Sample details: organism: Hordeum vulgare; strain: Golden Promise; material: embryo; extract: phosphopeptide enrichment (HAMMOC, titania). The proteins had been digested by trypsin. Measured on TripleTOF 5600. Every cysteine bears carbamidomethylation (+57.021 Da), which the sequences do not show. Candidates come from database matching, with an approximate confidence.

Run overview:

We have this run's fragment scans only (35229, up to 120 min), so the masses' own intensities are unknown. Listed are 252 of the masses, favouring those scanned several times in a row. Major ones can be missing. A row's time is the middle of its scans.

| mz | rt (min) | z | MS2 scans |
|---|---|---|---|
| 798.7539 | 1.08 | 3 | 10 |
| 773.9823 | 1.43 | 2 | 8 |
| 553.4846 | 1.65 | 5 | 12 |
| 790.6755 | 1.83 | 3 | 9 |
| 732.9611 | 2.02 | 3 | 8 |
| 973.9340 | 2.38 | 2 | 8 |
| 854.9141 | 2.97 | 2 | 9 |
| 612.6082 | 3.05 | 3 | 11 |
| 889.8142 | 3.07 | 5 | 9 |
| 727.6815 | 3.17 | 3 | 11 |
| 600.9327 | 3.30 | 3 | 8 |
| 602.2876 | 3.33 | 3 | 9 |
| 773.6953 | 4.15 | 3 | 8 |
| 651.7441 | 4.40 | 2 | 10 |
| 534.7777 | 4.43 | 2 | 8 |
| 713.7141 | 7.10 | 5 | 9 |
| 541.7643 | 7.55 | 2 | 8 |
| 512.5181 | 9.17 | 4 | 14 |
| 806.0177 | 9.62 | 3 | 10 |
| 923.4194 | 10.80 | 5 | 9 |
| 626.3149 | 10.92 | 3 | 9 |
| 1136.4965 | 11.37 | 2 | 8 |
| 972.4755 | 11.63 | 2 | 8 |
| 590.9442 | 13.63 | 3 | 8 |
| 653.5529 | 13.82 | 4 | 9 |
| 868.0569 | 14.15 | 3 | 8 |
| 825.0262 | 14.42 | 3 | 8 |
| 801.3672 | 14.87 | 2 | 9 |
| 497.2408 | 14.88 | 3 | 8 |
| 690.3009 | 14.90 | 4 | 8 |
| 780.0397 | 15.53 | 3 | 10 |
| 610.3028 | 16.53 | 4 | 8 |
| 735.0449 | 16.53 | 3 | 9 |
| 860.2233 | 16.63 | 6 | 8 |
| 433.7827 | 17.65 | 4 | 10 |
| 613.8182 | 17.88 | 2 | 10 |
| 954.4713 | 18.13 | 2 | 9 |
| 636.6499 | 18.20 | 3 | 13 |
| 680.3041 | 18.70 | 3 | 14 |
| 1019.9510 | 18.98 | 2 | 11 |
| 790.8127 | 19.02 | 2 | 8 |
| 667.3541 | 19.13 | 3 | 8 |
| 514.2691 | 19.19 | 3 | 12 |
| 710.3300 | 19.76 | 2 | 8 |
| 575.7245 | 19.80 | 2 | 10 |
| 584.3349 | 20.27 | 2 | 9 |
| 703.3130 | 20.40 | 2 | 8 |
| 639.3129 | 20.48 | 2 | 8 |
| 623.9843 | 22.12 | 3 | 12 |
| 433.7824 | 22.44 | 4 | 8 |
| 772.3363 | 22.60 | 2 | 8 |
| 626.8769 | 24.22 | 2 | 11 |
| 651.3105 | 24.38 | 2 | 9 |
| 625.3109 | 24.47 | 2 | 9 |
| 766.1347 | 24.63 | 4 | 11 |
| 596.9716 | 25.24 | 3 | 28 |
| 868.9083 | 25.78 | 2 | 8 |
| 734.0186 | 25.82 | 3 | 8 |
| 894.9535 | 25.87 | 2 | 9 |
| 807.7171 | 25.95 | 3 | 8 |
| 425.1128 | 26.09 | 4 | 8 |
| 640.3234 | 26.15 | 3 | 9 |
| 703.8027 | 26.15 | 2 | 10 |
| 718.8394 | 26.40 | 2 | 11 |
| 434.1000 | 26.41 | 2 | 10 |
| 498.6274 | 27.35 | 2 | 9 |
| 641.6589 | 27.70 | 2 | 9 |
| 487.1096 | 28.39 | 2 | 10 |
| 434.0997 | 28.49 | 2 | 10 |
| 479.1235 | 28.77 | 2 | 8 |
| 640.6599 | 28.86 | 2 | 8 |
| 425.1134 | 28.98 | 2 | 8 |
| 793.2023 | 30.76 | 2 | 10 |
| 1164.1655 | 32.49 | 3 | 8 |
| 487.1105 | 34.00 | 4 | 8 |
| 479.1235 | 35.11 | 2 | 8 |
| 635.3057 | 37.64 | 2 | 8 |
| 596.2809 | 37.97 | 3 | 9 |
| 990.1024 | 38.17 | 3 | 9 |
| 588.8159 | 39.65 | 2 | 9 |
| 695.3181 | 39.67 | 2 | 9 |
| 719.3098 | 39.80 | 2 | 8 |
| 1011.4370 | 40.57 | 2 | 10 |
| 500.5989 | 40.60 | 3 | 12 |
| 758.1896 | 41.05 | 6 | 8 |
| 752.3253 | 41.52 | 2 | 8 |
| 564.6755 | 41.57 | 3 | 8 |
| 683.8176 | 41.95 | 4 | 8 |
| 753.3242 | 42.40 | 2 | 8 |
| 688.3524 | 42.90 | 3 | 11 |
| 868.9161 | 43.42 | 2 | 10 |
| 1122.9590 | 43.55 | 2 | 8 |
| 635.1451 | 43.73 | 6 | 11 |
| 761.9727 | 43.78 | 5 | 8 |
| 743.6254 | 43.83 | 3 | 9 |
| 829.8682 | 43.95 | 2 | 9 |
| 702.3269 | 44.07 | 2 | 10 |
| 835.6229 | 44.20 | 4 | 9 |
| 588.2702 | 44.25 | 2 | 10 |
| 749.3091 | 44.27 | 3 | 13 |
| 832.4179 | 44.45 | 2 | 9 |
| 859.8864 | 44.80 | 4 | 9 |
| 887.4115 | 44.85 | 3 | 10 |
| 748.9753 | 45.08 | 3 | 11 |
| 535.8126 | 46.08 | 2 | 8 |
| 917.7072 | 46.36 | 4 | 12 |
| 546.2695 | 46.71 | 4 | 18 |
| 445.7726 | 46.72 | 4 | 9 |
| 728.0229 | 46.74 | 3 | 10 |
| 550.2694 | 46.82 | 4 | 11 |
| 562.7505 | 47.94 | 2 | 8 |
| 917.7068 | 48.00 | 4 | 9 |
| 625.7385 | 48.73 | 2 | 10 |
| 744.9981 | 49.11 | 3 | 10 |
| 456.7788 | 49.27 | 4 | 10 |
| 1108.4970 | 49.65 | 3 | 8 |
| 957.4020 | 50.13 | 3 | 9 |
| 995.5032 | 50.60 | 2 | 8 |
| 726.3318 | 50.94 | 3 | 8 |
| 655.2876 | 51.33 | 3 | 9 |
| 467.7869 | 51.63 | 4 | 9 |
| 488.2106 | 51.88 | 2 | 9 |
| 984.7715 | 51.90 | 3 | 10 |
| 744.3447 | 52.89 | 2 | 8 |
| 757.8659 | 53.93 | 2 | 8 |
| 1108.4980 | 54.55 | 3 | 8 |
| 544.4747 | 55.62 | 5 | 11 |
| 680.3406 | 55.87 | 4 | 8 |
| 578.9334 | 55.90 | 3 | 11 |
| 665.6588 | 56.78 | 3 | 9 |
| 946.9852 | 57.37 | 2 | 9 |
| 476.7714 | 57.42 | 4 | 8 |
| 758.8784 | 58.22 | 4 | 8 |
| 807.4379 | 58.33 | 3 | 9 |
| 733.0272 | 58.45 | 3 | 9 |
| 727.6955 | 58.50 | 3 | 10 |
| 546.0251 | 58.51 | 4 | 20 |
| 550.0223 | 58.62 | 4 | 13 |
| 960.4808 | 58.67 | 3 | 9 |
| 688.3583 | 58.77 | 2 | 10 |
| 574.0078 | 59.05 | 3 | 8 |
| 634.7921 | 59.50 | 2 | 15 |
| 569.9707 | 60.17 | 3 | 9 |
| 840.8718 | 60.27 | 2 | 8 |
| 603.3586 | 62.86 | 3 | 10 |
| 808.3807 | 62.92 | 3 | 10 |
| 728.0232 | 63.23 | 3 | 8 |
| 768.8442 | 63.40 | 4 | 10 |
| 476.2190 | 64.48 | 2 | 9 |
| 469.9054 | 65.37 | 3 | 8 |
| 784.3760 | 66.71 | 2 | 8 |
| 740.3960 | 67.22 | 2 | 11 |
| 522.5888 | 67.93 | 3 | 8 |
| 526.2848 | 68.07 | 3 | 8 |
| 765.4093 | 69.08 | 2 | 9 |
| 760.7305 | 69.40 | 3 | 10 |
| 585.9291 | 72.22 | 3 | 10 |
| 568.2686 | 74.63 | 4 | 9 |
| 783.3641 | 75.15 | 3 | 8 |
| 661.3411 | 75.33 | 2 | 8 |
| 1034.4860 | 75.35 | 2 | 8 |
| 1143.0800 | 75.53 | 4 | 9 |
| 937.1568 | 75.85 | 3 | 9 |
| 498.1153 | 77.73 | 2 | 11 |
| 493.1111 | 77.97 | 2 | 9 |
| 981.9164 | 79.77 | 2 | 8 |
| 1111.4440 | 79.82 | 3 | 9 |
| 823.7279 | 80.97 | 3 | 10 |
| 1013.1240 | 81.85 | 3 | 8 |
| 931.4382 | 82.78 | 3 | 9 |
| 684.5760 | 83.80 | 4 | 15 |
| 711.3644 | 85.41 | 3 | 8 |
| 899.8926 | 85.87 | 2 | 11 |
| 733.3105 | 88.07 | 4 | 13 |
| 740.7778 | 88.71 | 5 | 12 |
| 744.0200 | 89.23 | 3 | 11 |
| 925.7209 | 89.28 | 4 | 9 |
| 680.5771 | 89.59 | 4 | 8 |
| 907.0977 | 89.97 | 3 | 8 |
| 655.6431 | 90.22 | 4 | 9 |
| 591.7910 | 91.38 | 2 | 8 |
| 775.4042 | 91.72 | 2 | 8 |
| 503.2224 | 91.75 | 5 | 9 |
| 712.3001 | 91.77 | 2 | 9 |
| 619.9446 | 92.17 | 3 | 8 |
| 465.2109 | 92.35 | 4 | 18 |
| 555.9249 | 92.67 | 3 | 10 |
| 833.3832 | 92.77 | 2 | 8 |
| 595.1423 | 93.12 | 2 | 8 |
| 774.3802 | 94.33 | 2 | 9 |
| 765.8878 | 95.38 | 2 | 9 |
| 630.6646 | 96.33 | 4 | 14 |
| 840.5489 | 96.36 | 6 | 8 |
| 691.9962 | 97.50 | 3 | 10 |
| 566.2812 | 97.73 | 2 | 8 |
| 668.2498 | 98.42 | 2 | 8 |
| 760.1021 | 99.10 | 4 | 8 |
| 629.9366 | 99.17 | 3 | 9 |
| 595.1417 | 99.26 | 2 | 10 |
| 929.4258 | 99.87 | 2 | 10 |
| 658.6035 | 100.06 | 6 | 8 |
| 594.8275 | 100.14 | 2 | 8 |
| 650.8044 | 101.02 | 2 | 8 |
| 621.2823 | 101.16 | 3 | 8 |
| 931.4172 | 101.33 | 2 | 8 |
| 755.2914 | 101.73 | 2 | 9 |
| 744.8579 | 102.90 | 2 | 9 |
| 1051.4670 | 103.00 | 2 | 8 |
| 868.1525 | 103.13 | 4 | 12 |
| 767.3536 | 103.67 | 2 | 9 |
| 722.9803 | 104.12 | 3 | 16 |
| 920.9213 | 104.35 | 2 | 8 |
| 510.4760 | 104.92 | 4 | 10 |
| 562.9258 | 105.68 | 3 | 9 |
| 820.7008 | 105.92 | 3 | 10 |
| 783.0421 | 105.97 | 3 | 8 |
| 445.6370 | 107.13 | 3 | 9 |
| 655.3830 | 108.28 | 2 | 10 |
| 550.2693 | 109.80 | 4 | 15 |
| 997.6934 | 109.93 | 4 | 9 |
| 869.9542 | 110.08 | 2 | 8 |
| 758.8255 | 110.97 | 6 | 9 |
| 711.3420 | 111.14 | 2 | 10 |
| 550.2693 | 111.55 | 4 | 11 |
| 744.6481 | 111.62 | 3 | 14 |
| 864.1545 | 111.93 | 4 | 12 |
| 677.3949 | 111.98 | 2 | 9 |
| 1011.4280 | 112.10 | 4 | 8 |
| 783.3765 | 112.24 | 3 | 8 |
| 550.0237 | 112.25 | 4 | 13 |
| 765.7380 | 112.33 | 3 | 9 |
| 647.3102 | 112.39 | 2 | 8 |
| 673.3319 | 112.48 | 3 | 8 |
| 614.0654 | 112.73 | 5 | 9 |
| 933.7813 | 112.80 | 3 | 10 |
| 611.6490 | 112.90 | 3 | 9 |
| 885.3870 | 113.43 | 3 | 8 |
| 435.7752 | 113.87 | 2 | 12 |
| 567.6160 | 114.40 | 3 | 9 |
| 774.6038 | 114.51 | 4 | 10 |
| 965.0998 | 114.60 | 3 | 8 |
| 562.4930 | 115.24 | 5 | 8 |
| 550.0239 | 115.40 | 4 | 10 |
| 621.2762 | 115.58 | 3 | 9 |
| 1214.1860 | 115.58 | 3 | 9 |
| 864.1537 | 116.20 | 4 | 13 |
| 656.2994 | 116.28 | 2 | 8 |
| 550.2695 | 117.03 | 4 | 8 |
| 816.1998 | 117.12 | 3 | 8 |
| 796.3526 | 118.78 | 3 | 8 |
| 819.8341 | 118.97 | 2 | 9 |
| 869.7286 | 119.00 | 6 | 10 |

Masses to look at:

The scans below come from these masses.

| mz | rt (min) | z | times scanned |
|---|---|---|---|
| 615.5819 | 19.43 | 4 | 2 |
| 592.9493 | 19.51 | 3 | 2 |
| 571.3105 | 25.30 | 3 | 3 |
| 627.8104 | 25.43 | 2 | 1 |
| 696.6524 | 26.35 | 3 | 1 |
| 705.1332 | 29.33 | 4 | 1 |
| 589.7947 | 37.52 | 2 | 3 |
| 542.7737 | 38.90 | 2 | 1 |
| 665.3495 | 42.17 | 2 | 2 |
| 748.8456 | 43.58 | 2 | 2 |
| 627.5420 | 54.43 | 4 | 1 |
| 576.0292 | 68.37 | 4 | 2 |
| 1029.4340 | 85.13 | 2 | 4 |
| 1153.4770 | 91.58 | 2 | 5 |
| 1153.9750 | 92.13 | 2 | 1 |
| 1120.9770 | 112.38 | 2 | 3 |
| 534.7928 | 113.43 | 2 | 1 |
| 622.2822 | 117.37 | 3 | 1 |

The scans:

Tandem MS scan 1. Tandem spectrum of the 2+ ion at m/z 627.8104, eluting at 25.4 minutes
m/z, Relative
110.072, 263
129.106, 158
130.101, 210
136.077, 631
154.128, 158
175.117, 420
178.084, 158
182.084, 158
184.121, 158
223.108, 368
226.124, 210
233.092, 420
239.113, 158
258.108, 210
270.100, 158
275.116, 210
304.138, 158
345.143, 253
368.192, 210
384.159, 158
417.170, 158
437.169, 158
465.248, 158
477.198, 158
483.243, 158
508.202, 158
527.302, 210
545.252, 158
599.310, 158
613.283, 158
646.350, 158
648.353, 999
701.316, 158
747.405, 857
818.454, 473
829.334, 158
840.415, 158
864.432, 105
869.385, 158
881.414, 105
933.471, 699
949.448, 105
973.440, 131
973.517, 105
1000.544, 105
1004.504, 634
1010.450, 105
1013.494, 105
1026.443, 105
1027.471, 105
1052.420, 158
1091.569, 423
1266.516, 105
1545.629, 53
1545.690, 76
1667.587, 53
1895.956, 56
Labelled peaks: 648.353 y5; 747.405 y6; 933.471 y8; 1004.504 y9; 136.077 imm. Y; 818.454 y7; 1091.569 y10; 175.117 y1; 233.092 b2-H2O; 223.108 a2; 258.108 int ADA; 437.169 b4; 508.202 b5
Peptide: YSADAVCTVLR
Reliability: 99%

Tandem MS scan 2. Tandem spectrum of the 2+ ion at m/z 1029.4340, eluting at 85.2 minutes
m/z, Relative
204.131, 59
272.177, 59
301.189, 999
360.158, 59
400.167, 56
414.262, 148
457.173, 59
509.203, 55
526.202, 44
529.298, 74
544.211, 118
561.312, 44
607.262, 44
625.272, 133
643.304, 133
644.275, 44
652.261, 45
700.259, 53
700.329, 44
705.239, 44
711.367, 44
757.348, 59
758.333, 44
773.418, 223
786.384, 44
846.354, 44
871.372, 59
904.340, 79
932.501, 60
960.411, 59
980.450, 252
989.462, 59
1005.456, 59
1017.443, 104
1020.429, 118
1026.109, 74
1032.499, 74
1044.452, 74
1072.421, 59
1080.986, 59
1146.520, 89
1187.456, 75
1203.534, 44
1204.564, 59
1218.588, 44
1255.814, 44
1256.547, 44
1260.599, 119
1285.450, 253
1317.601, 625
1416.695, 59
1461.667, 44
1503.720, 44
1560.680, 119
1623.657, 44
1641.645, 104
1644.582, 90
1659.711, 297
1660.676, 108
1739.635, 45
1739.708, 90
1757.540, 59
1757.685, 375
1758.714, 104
Labelled peaks: 301.189 y3; 1317.601 y15; 1757.685 b19; 1659.711 b19-H3PO4; 1285.450 b15; 980.450 parent-H3PO4²⁺; 773.418 y7; 1260.599 y14; 544.211 b6-H3PO4; 1020.429 parent-H2O²⁺; 1644.582 b18; 1187.456 b15-H3PO4; 1032.499 y10; 529.298 y5; 204.131 y2; 360.158 int DPF; 871.372 b11-H3PO4; 1416.695 y16; 400.167 b4-H3PO4; 1739.635 b19-H2O; 1503.720 y17; 700.329 y16-NH3²⁺
Peptide: S[+79.9663]GSWGSVGGGGGGSDPFDIPGK
Reliability: 70%
Runners-up: SGS[+79.9663]WGSVGGGGGGSDPFDIPGK 25%; SGSWGS[+79.9663]VGGGGGGSDPFDIPGK 5%
Same sequence; the site is what is uncertain.

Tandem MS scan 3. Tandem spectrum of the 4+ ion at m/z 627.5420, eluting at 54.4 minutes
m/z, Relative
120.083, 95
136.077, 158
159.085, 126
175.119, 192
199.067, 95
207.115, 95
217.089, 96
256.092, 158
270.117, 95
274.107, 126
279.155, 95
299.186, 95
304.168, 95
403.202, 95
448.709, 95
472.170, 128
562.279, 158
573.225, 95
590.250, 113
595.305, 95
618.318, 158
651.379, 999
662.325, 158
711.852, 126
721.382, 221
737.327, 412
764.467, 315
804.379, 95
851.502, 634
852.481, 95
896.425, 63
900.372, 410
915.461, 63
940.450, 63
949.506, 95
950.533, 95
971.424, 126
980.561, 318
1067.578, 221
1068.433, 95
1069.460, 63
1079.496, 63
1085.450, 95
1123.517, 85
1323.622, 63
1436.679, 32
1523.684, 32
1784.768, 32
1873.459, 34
Labelled peaks: 737.327 y6; 900.372 y7; 175.119 y1; 136.077 imm. Y; 562.279 b10²⁺; 662.325 b12²⁺; 711.852 b13²⁺; 971.424 y8; 590.250 y5; 120.083 imm. F; 448.709 b8²⁺; 573.225 y5-NH3; 804.379 b15²⁺; 1068.433 y9-NH3; 1085.450 y9; 1123.517 b10; 896.425 b8; 1323.622 b12
Peptide: KLEEHSGDLNEAVNAYFNEGDR
Reliability: 90%
Further peaks fit a co-eluting peptide: DASESISILYR (2+), giving 651.379 y5; 764.467 y6; 851.502 y7; 1067.578 y9

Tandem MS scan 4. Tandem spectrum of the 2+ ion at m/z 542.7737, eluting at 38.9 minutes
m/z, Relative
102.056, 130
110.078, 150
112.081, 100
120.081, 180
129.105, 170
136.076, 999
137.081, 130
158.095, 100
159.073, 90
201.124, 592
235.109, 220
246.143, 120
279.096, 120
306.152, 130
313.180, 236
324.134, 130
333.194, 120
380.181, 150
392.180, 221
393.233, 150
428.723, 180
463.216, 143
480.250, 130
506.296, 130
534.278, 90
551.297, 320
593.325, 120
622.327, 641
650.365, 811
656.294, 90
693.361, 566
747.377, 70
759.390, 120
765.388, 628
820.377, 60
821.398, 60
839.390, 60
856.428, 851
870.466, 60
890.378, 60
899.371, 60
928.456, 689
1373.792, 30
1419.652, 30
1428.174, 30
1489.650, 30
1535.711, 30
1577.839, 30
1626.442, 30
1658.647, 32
Labelled peaks: 136.076 imm. Y; 856.428 y8; 622.327 y6; 201.124 a2; 693.361 y7; 551.297 y5; 392.180 b3; 235.109 int YA; 120.081 imm. F; 428.723 y8²⁺; 463.216 b4; 480.250 y4; 137.081 imm. Y isotope; 333.194 y3; 158.095 y1-NH3; 839.390 y8-NH3
Peptide: DIYAAAFGTR
Reliability: 99%

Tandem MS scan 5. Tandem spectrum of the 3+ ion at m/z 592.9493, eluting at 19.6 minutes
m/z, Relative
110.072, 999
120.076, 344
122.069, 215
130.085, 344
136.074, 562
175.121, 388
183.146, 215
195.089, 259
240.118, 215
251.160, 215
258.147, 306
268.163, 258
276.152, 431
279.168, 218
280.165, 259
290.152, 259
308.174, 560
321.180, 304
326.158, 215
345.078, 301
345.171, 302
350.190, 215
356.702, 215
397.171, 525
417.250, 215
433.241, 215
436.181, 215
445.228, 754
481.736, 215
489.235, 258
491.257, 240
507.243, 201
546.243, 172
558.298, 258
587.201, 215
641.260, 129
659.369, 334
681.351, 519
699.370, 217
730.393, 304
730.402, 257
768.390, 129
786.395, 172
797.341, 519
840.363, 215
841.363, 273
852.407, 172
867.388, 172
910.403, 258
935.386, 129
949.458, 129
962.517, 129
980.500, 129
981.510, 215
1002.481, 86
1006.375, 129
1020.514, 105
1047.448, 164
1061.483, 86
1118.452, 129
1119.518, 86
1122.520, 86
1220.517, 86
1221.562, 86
Labelled peaks: 110.072 imm. H; 445.228 b4; 136.074 imm. Y; 308.174 b3; 797.341 y7; 276.152 y2; 130.085 y1-NH3; 659.369 b6; 258.147 y2-H2O; 321.180 b6-H2O²⁺; 345.171 y3-H3PO4; 195.089 b2; 489.235 y5-H3PO4; 730.402 b7; 699.370 y7-H3PO4; 350.190 y7-H3PO4²⁺; 356.702 b7-H2O²⁺; 481.736 b9-H2O²⁺; 587.201 y5; 786.395 y8-H3PO4; 1047.448 y9; 949.458 y9-H3PO4; 980.500 b9; 1020.514 y10-H3PO4
Peptide: HGIHITAYSPLGSS[+79.9663]EK
Reliability: 75%
Runners-up: HGIHITAYSPLGS[+79.9663]SEK 20%
Same sequence; the site is what is uncertain.

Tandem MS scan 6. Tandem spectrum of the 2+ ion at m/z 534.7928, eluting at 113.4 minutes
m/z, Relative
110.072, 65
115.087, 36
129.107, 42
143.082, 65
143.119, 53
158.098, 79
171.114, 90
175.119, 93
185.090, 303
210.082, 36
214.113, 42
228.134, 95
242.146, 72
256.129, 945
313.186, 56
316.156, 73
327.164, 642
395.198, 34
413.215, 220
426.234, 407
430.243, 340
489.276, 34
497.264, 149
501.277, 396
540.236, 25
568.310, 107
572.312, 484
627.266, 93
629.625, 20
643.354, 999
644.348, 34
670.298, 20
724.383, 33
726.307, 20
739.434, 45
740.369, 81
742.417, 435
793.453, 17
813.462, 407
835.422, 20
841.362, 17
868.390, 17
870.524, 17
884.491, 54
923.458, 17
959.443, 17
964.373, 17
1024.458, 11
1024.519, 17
Labelled peaks: 643.354 y7; 256.129 b3; 327.164 b4; 572.312 y6; 742.417 y8; 813.462 y9; 426.234 b5; 501.277 y5; 430.243 y4; 185.090 b2; 413.215 y4-NH3; 497.264 b6; 568.310 b7; 228.134 a3; 175.119 y1; 171.114 int AV; 316.156 y3-NH3; 143.082 int AA; 313.186 int AAAV; 884.491 y10; 143.119 int AV-CO; 115.087 int AA-CO
Peptide: [+42.0106]-AAAAVAAAPSAR
Reliability: 99%

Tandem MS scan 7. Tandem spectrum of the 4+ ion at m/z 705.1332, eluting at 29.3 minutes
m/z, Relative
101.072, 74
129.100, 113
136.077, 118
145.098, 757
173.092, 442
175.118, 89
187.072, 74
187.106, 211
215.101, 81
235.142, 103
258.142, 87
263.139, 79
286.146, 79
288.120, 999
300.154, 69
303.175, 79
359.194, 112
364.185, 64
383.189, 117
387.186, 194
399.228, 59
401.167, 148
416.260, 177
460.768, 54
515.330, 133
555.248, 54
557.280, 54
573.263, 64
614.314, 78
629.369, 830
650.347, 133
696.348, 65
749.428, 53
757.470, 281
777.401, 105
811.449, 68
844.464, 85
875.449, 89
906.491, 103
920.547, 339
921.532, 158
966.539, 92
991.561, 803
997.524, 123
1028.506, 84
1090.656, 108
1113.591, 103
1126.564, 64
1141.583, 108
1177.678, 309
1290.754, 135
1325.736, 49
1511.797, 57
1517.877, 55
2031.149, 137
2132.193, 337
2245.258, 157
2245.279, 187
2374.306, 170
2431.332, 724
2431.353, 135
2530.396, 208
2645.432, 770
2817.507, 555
Labelled peaks: 288.120 b3; 629.369 y6; 991.561 y9; 2645.432 y24; 145.098 a2; 2431.332 y22; 2817.507 parent; 173.092 b2; 920.547 y8; 2132.193 y19; 1177.678 y11; 757.470 y7; 187.106 int SV; 2530.396 y23; 387.186 b4; 416.260 y4; 2374.306 y21; 2245.258 y20; 401.167 int DVGE; 2031.149 y18; 1290.754 y12; 515.330 y5; 136.077 imm. Y; 359.194 a4; 1090.656 y10; 966.539 y17²⁺; 175.118 y1; 258.142 int SVA; 215.101 int DV; 303.175 y3; 286.146 y3-NH3; 187.072 int AD; 300.154 int GEL; 573.263 b6; 399.228 y4-NH3; 1517.877 y14; 460.768 y8²⁺; 555.248 b6-H2O
Peptide: TADVGELTVEERNLLSVAYKNVIGAR
Reliability: 99%

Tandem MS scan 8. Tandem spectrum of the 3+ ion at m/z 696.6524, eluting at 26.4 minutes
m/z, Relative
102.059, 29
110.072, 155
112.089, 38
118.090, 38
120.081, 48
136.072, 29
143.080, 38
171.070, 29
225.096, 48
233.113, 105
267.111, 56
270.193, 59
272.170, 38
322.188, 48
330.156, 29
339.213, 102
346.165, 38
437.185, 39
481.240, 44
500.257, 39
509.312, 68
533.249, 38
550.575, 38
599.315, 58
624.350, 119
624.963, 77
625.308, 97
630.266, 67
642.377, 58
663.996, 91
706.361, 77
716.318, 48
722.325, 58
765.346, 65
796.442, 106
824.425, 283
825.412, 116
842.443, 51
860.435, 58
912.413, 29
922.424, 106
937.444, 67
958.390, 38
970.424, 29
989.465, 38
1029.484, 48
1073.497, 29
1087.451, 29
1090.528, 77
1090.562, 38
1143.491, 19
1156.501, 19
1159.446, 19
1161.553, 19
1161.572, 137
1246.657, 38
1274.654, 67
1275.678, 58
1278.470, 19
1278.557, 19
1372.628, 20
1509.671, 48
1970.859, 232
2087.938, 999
Labelled peaks: 2087.938 parent; 824.425 b8-H3PO4; 1970.859 b18; 110.072 imm. H; 1161.572 b11-H3PO4; 624.350 b6-H3PO4; 233.113 y2; 339.213 b3-H3PO4; 663.996 parent-H3PO4³⁺; 1090.528 b10-H3PO4; 706.361 b13-H3PO4²⁺; 509.312 b5-H3PO4; 630.266 b11²⁺; 1274.654 b12-H3PO4; 270.193 b2; 722.325 b6; 322.188 int AIH; 716.318 y7; 1029.484 y10; 1509.671 b13; 481.240 b9-H3PO4²⁺; 437.185 b3; 1372.628 b12
Peptide: RLS[+79.9663]GLDAEHEAIHSASTDV
Reliability: 99%

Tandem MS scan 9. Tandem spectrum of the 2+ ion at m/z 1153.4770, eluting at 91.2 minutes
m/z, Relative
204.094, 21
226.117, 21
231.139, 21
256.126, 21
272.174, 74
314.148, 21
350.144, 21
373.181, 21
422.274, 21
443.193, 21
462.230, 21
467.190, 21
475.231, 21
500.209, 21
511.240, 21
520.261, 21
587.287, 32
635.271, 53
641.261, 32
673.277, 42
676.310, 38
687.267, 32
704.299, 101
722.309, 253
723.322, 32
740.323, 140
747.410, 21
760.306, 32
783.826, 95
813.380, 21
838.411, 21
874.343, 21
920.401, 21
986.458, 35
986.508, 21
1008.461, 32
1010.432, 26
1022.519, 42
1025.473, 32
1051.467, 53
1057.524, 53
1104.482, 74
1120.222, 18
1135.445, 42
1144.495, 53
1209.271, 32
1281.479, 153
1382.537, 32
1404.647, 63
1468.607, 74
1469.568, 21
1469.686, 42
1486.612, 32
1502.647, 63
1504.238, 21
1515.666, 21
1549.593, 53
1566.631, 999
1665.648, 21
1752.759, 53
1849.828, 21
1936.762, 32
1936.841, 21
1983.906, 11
Labelled peaks: 1566.631 y13; 722.309 b7-H2O; 1281.479 y10; 740.323 b7; 783.826 y13²⁺; 272.174 y2; 1104.482 parent-H3PO4²⁺; 1502.647 y13-CH4SO; 1549.593 y13-NH3; 1752.759 y15; 673.277 y5; 1936.762 y17-H2O; 760.306 y6; 641.261 b6; 1025.473 b10; 1382.537 y11; 1469.568 y12; 467.190 b4; 874.343 y7; 920.401 y16²⁺; 1936.841 b18-H3PO4
Peptide: GFFDSSVPSTPM[+15.9949]YNSSFS[+79.9663]PR
Reliability: 85%
Runners-up: GFFDSSVPSTPM[+15.9949]YNSS[+79.9663]FSPR 10%
Same sequence; the site is what is uncertain.

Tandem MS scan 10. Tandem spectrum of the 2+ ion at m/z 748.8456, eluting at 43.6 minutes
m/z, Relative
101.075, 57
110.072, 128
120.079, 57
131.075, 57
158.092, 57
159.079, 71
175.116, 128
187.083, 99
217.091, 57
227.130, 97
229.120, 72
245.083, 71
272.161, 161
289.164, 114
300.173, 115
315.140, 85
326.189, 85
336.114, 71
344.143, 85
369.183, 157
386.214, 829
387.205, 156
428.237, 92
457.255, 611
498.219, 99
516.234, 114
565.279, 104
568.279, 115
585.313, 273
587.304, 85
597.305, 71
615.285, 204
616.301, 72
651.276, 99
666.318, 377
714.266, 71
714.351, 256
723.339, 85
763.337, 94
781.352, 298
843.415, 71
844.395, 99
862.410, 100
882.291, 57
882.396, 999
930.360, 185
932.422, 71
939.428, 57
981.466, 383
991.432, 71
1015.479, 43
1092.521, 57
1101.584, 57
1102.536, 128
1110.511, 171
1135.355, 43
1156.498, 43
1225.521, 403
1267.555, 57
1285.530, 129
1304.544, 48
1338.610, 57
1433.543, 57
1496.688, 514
Labelled peaks: 882.396 y8; 1496.688 parent; 1225.521 y11; 981.466 y9; 666.318 y6; 781.352 y7; 1110.511 y10; 272.161 b3; 369.183 b4-H2O; 175.116 y1; 516.234 b5; 565.279 y5; 498.219 b5-H2O; 763.337 y7-H2O; 344.143 int DEV; 159.079 b2; 932.422 b9; 1338.610 y12; 120.079 imm. F; 158.092 y1-NH3; 1304.544 b13-H2O
Peptide: SALDEVTDTGAFDR
Reliability: 99%

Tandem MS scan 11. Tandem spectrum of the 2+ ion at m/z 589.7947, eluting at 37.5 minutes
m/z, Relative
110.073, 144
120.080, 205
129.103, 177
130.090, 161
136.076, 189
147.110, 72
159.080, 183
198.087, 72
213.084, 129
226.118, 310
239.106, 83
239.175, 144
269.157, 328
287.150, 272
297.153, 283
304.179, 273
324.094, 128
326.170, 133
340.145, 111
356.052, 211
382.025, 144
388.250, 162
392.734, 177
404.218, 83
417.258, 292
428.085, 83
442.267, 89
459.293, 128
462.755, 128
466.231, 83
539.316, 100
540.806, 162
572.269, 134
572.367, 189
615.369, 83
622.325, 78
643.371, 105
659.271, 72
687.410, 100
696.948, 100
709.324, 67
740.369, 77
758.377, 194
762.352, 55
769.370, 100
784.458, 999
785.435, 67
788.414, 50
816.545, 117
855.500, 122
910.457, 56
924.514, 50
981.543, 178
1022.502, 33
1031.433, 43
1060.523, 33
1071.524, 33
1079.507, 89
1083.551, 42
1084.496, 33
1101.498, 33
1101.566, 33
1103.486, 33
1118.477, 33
Labelled peaks: 784.458 y8; 226.118 b3-H3PO4; 297.153 b4-H3PO4; 572.367 y6; 981.543 y11-H3PO4; 129.103 a2; 392.734 y8²⁺; 388.250 y4; 540.806 parent-H3PO4²⁺; 326.170 int PDL; 324.094 b3; 459.293 y5; 462.755 y10-H3PO4²⁺; 855.500 y9; 687.410 y7; 442.267 y5-NH3; 1079.507 y11; 622.325 b7-H3PO4; 147.110 y1; 924.514 y10-H3PO4; 1022.502 y10
Peptide: VGS[+79.9663]APDLAGLAK
Reliability: 99%

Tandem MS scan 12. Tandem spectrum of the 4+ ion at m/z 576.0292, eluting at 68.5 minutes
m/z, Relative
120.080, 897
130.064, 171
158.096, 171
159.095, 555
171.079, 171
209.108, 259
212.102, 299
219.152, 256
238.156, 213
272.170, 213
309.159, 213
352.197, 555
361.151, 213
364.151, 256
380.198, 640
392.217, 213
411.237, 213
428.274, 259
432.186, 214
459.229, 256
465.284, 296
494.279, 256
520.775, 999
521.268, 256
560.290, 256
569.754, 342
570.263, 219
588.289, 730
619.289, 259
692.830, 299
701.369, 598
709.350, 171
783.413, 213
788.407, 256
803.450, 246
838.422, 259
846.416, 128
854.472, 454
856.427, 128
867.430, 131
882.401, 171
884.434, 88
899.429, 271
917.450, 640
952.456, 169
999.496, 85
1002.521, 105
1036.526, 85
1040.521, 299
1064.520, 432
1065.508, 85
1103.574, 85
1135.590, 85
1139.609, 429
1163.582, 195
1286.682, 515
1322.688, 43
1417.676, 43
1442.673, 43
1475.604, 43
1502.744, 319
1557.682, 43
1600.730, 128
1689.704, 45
Labelled peaks: 520.775 y9-H3PO4²⁺; 120.080 imm. F; 588.289 b7; 917.450 b10; 701.369 b8; 1286.682 y11-H3PO4; 1064.520 b11; 1139.609 y10-H3PO4; 569.754 y9²⁺; 1502.744 y13-H3PO4; 212.102 int PGG; 692.830 y11²⁺; 899.429 b10-H2O; 428.274 y3; 619.289 y10²⁺; 364.151 int SEF; 459.229 b10²⁺; 788.407 b9; 392.217 y7-H3PO4²⁺; 783.413 y7-H3PO4; 1163.582 b12; 1600.730 y13; 1036.526 a11; 1135.590 a12
Peptide: AHPGGPALSEFVWATGNT[+79.9663]PRR
Reliability: 65%
Runners-up: AHPGGPALSEFVWAT[+79.9663]GNTPRR 20%
Same sequence; the site is what is uncertain.

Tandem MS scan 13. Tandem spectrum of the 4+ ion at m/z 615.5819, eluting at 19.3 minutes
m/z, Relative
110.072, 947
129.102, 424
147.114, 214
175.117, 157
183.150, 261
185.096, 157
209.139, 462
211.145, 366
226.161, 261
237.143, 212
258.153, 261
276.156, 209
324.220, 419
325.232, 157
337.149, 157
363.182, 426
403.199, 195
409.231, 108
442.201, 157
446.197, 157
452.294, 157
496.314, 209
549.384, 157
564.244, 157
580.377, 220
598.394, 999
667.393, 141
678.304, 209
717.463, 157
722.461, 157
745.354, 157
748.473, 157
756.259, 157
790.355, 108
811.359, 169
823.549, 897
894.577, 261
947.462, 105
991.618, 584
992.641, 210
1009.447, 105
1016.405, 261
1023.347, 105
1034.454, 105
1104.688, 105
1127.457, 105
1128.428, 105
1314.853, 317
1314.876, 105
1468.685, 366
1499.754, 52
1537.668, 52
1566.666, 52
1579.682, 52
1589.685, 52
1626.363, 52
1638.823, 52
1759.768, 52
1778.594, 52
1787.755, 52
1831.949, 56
Labelled peaks: 598.394 y5; 110.072 imm. H; 823.549 y7; 991.618 y9; 209.139 a2; 363.182 b4-H3PO4; 129.102 y1-H2O; 211.145 int PL; 1468.685 b13; 1314.853 y12; 183.150 int PL-CO; 894.577 y8; 1016.405 b9; 147.114 y1; 496.314 y9²⁺; 678.304 b12²⁺; 722.461 y13²⁺; 756.259 b7-H2O; 790.355 b8-H3PO4; 1127.457 b10-H2O; 1128.428 b10-NH3
Peptide: HVGS[+79.9663]PSENKEPLLPAPKPILQK
Reliability: 85%
Runners-up: HVGSPS[+79.9663]ENKEPLLPAPKPILQK 5%
Same sequence; the site is what is uncertain.

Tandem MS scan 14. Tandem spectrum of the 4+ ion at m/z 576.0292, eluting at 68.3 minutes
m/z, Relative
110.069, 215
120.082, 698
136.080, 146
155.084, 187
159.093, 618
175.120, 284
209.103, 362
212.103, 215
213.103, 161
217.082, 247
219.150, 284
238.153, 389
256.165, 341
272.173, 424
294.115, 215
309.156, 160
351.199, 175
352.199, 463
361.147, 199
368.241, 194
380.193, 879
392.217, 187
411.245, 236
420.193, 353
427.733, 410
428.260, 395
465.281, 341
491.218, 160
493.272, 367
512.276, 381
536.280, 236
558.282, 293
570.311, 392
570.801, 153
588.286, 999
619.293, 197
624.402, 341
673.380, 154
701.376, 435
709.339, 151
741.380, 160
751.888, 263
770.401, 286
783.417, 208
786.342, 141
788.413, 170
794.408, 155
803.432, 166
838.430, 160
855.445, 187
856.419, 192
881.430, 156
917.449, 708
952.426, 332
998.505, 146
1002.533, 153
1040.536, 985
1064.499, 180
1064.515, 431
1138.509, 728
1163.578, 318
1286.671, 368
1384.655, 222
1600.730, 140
Labelled peaks: 588.286 b7; 1040.536 y9-H3PO4; 380.193 int PGGPA; 1138.509 y9; 917.449 b10; 120.082 imm. F; 159.093 imm. W; 701.376 b8; 1064.515 b11; 427.733 y8-H3PO4²⁺; 570.311 y10-H3PO4²⁺; 1286.671 y11-H3PO4; 493.272 int PGGPAL; 209.103 b2; 420.193 b5; 952.426 y8; 1163.578 b12; 770.401 b9-H2O; 175.120 y1; 751.888 y13-H3PO4²⁺; 217.082 int SE; 411.245 y3-NH3; 1384.655 y11; 110.069 imm. H; 212.103 int PGG; 783.417 y7-H3PO4; 619.293 y10²⁺; 392.217 y7-H3PO4²⁺; 788.413 b9; 309.156 int PGGP; 673.380 a8; 1600.730 y13
Peptide: AHPGGPALSEFVWAT[+79.9663]GNTPRR
Reliability: 50%
Runners-up: AHPGGPALSEFVWATGNT[+79.9663]PRR 50%
Same sequence; the site is what is uncertain.

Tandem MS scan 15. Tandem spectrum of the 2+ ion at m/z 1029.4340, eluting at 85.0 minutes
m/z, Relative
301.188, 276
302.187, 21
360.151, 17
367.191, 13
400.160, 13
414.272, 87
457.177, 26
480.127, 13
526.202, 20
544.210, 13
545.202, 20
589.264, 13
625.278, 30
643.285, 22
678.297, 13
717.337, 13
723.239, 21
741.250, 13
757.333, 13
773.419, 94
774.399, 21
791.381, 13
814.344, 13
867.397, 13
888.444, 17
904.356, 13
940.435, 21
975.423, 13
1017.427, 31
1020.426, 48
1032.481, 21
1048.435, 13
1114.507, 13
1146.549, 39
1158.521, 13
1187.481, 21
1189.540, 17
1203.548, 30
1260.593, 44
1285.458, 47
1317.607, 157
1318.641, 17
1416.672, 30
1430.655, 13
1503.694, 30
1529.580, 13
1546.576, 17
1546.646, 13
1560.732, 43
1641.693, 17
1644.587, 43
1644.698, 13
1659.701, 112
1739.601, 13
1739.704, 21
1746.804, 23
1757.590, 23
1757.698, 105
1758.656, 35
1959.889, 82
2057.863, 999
Labelled peaks: 2057.863 parent; 301.188 y3; 1317.607 y15; 1659.701 b19-H3PO4; 1757.698 b19; 773.419 y7; 414.272 y4; 1020.426 parent-H2O²⁺; 1285.458 b15; 1260.593 y14; 1644.587 b18; 1560.732 y18; 1146.549 y12; 1203.548 y13; 1416.672 y16; 1503.694 y17; 457.177 b5-H3PO4; 1746.804 y19; 643.285 b7-H3PO4; 1187.481 b15-H3PO4; 723.239 b7-H2O; 1032.481 y10; 1739.704 b19-H2O; 888.444 y8; 757.333 b9-H3PO4; 1546.646 b18-H3PO4; 400.160 b4-H3PO4; 480.127 b4-H2O; 544.210 b6-H3PO4; 741.250 b7; 814.344 b10-H3PO4; 1529.580 b17
Peptide: S[+79.9663]GSWGSVGGGGGGSDPFDIPGK
Reliability: 90%
Runners-up: SGS[+79.9663]WGSVGGGGGGSDPFDIPGK 5%
Same sequence; the site is what is uncertain.

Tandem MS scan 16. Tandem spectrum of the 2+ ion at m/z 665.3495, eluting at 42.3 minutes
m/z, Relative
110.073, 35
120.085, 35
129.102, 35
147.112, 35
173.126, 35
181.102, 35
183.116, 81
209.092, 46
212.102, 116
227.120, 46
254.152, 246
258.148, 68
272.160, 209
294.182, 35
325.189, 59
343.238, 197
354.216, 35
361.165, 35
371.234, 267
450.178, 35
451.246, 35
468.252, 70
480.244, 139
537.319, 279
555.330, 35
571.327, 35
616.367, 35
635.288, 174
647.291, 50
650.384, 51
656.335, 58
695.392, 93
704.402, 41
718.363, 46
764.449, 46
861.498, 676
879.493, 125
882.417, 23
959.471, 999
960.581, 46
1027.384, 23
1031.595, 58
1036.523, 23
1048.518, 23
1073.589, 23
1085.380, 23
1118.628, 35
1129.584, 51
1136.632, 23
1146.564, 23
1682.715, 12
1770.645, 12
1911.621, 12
Labelled peaks: 959.471 b9; 861.498 b9-H3PO4; 537.319 y5-H3PO4; 371.234 b4; 254.152 b3-H2O; 272.160 b3; 343.238 a4; 635.288 y5; 480.244 y8²⁺; 183.116 b2-H2O; 258.148 int SAV; 325.189 int PNI; 656.335 parent-H2O²⁺; 1031.595 y10-H3PO4; 1129.584 y10; 764.449 y7-H3PO4; 960.581 y9-H3PO4; 173.126 a2; 354.216 y3-NH3; 616.367 parent-H3PO4²⁺; 1118.628 y11-H3PO4
Peptide: ISAVPNIPS[+79.9663]PVR
Reliability: 99%

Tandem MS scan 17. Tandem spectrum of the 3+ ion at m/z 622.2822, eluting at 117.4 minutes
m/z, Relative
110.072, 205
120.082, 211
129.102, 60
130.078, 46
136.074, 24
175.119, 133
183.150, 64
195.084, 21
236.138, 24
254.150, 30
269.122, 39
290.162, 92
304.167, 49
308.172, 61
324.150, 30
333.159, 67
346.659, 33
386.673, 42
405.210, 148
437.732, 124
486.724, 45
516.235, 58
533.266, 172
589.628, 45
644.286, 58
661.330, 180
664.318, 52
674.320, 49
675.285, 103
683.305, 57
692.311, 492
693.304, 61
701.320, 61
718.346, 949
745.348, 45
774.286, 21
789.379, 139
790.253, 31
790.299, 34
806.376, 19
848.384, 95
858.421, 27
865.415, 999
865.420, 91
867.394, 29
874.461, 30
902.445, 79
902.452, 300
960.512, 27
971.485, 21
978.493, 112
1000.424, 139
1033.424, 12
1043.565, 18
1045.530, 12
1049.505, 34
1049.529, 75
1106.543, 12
Labelled peaks: 865.415 y7; 718.346 y6; 692.311 b8-H3PO4; 120.082 imm. F; 110.072 imm. H; 661.330 y5; 533.266 y4; 405.210 y3; 1000.424 b10; 175.119 y1; 978.493 y8; 848.384 y7-NH3; 290.162 b3-H2O; 902.445 b10-H3PO4; 701.320 y6-NH3; 308.172 b3; 516.235 y4-NH3; 304.167 y2; 589.628 parent-H3PO4³⁺; 790.299 b8; 1049.505 b11-H3PO4; 346.659 b8-H3PO4²⁺; 1106.543 b12-H3PO4
Peptide: GLHSNGS[+79.9663]GPIFGQQTER
Reliability: 75%
Runners-up: GLHS[+79.9663]NGSGPIFGQQTER 25%
Same sequence; the site is what is uncertain.

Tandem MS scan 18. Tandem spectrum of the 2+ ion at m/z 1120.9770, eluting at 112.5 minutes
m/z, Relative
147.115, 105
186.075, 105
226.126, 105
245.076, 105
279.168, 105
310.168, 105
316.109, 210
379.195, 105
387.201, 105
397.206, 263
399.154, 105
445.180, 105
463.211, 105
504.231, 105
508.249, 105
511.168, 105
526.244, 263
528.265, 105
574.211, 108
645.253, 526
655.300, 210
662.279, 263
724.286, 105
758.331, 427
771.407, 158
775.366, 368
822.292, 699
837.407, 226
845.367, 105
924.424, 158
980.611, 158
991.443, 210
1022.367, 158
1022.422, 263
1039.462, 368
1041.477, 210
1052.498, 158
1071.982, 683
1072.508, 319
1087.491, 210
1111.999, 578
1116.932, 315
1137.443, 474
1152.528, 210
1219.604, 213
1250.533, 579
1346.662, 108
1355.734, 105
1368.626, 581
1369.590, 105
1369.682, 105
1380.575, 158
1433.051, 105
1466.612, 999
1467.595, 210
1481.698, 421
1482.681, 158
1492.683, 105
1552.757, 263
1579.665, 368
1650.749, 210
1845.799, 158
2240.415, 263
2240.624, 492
Labelled peaks: 1466.612 y12; 822.292 y6; 1071.982 parent-H3PO4²⁺; 1368.626 y12-H3PO4; 1250.533 y10; 1111.999 parent-H2O²⁺; 645.253 b6-NH3; 1137.443 y9; 758.331 b7-NH3; 1481.698 y13-H3PO4; 775.366 b7; 1039.462 y9-H3PO4; 1579.665 y13; 1022.422 y8; 397.206 y3; 526.244 y4; 662.279 b6; 1552.757 y14-H3PO4; 837.407 y7-H3PO4; 1650.749 y14; 655.300 y5; 991.443 b9; 1087.491 b10-NH3; 1152.528 y10-H3PO4; 924.424 y8-H3PO4; 574.211 b5-NH3; 147.115 y1; 379.195 y3-H2O; 445.180 b4-NH3; 508.249 y4-H2O; 845.367 b8-NH3
Peptide: QAFDEAISELDSLS[+79.9663]EESYK
Reliability: 98%

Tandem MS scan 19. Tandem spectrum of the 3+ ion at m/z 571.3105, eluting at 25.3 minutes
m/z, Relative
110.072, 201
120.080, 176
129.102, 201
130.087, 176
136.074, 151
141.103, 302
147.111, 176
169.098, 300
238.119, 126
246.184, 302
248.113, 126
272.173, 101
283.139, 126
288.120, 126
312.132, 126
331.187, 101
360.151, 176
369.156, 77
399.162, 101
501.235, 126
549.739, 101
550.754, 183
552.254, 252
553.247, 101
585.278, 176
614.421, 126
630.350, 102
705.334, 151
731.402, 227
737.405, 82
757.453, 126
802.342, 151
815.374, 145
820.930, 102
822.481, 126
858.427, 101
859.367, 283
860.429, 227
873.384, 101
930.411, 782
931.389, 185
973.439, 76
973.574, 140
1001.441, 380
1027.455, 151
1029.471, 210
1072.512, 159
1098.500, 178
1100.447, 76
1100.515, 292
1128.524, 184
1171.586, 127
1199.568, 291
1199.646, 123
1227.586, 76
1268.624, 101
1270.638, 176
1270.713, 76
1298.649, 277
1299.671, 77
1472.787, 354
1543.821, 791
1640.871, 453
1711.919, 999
Labelled peaks: 1711.919 parent; 1543.821 y16; 1640.871 y17; 1472.787 y15; 141.103 a2; 246.184 y2; 169.098 b2; 129.102 y1-H2O; 1098.500 b12; 120.080 imm. F; 130.087 y1-NH3; 147.111 y1; 585.278 b13²⁺; 973.574 y9; 283.139 int PAGG; 614.421 y6; 820.930 y17²⁺; 1268.624 b14
Peptide: APAGGGGDRPFDAVVVVK
Reliability: 99%

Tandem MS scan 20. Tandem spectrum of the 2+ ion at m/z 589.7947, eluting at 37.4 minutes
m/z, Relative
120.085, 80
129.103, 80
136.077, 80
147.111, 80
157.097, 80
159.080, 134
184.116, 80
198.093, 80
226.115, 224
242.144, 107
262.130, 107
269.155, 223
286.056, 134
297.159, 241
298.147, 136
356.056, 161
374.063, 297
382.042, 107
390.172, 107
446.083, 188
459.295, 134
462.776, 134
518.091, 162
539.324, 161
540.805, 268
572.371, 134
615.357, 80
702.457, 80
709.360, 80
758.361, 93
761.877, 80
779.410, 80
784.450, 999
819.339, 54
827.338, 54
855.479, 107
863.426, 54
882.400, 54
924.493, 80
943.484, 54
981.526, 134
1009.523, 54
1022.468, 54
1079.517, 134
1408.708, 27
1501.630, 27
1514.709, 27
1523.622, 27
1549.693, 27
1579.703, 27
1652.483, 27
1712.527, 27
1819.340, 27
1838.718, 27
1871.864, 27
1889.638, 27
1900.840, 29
Same precursor as scan 11 and at about the same time. Shared peaks include that scan's y1, y5, y6, y8 and y11.
Labelled peaks: 784.450 y8; 540.805 parent-H3PO4²⁺; 297.159 b4-H3PO4; 226.115 b3-H3PO4; 572.371 y6; 459.295 y5; 981.526 y11-H3PO4; 1079.517 y11; 855.479 y9; 129.103 a2; 147.111 y1; 157.097 b2; 924.493 y10-H3PO4; 1022.468 y10
Peptide: VGS[+79.9663]APDLAGLAK
Reliability: 99%

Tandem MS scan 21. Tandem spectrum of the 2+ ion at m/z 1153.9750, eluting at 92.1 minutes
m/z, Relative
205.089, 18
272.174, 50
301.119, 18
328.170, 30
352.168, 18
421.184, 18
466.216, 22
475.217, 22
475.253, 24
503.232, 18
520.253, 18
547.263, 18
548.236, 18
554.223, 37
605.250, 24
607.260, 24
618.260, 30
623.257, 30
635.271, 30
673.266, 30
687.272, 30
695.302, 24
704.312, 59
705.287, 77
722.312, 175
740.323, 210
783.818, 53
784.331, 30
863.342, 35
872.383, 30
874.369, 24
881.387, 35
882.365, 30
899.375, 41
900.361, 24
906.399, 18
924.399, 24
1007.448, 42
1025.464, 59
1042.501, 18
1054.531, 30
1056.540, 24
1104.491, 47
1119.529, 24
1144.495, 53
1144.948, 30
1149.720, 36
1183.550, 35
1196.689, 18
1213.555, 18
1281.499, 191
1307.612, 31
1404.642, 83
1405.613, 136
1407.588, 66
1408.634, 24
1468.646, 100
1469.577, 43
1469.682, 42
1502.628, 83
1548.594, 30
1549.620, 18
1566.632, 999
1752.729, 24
Labelled peaks: 1566.632 y13; 740.323 b7; 1281.499 y10; 722.312 b7-H2O; 1468.646 y13-H3PO4; 1502.628 y13-CH4SO; 1025.464 b10; 783.818 y13²⁺; 272.174 y2; 1104.491 parent-H3PO4²⁺; 1469.577 y12; 1007.448 b10-H2O; 554.223 b5; 673.266 y5; 924.399 b9; 1752.729 y15; 1549.620 y13-NH3; 352.168 b3; 906.399 b9-H2O
Peptide: GFFDSSVPSTPM[+15.9949]YNSSFS[+79.9663]PR as its M+1 isotope
Reliability: 70%
Runners-up: GFFDSSVPSTPM[+15.9949]YNSS[+79.9663]FSPR as its M+1 isotope 15%
Same sequence; the site is what is uncertain.

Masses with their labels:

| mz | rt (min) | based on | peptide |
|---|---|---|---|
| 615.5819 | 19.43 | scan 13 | HVGS[+79.9663]PSENKEPLLPAPKPILQK (site uncertain) |
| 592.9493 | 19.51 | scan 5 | HGIHITAYSPLGSS[+79.9663]EK (site uncertain) |
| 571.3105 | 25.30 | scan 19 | APAGGGGDRPFDAVVVVK |
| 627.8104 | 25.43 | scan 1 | YSADAVCTVLR |
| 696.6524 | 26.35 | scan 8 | RLS[+79.9663]GLDAEHEAIHSASTDV |
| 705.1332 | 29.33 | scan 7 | TADVGELTVEERNLLSVAYKNVIGAR |
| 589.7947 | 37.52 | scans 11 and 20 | VGS[+79.9663]APDLAGLAK |
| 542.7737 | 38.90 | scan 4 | DIYAAAFGTR |
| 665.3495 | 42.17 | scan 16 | ISAVPNIPS[+79.9663]PVR |
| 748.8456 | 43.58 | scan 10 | SALDEVTDTGAFDR |
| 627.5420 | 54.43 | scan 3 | KLEEHSGDLNEAVNAYFNEGDR |
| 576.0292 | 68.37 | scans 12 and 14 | AHPGGPALSEFVWATGNT[+79.9663]PRR (site uncertain) |
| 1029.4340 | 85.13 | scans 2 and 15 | S[+79.9663]GSWGSVGGGGGGSDPFDIPGK (site uncertain) |
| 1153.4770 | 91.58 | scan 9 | GFFDSSVPSTPM[+15.9949]YNSSFS[+79.9663]PR (site uncertain) |
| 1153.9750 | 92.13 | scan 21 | GFFDSSVPSTPM[+15.9949]YNSSFS[+79.9663]PR as its M+1 isotope (site uncertain) |
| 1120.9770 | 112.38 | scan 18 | QAFDEAISELDSLS[+79.9663]EESYK |
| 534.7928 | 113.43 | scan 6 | [+42.0106]-AAAAVAAAPSAR |
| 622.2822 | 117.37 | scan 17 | GLHSNGS[+79.9663]GPIFGQQTER (site uncertain) |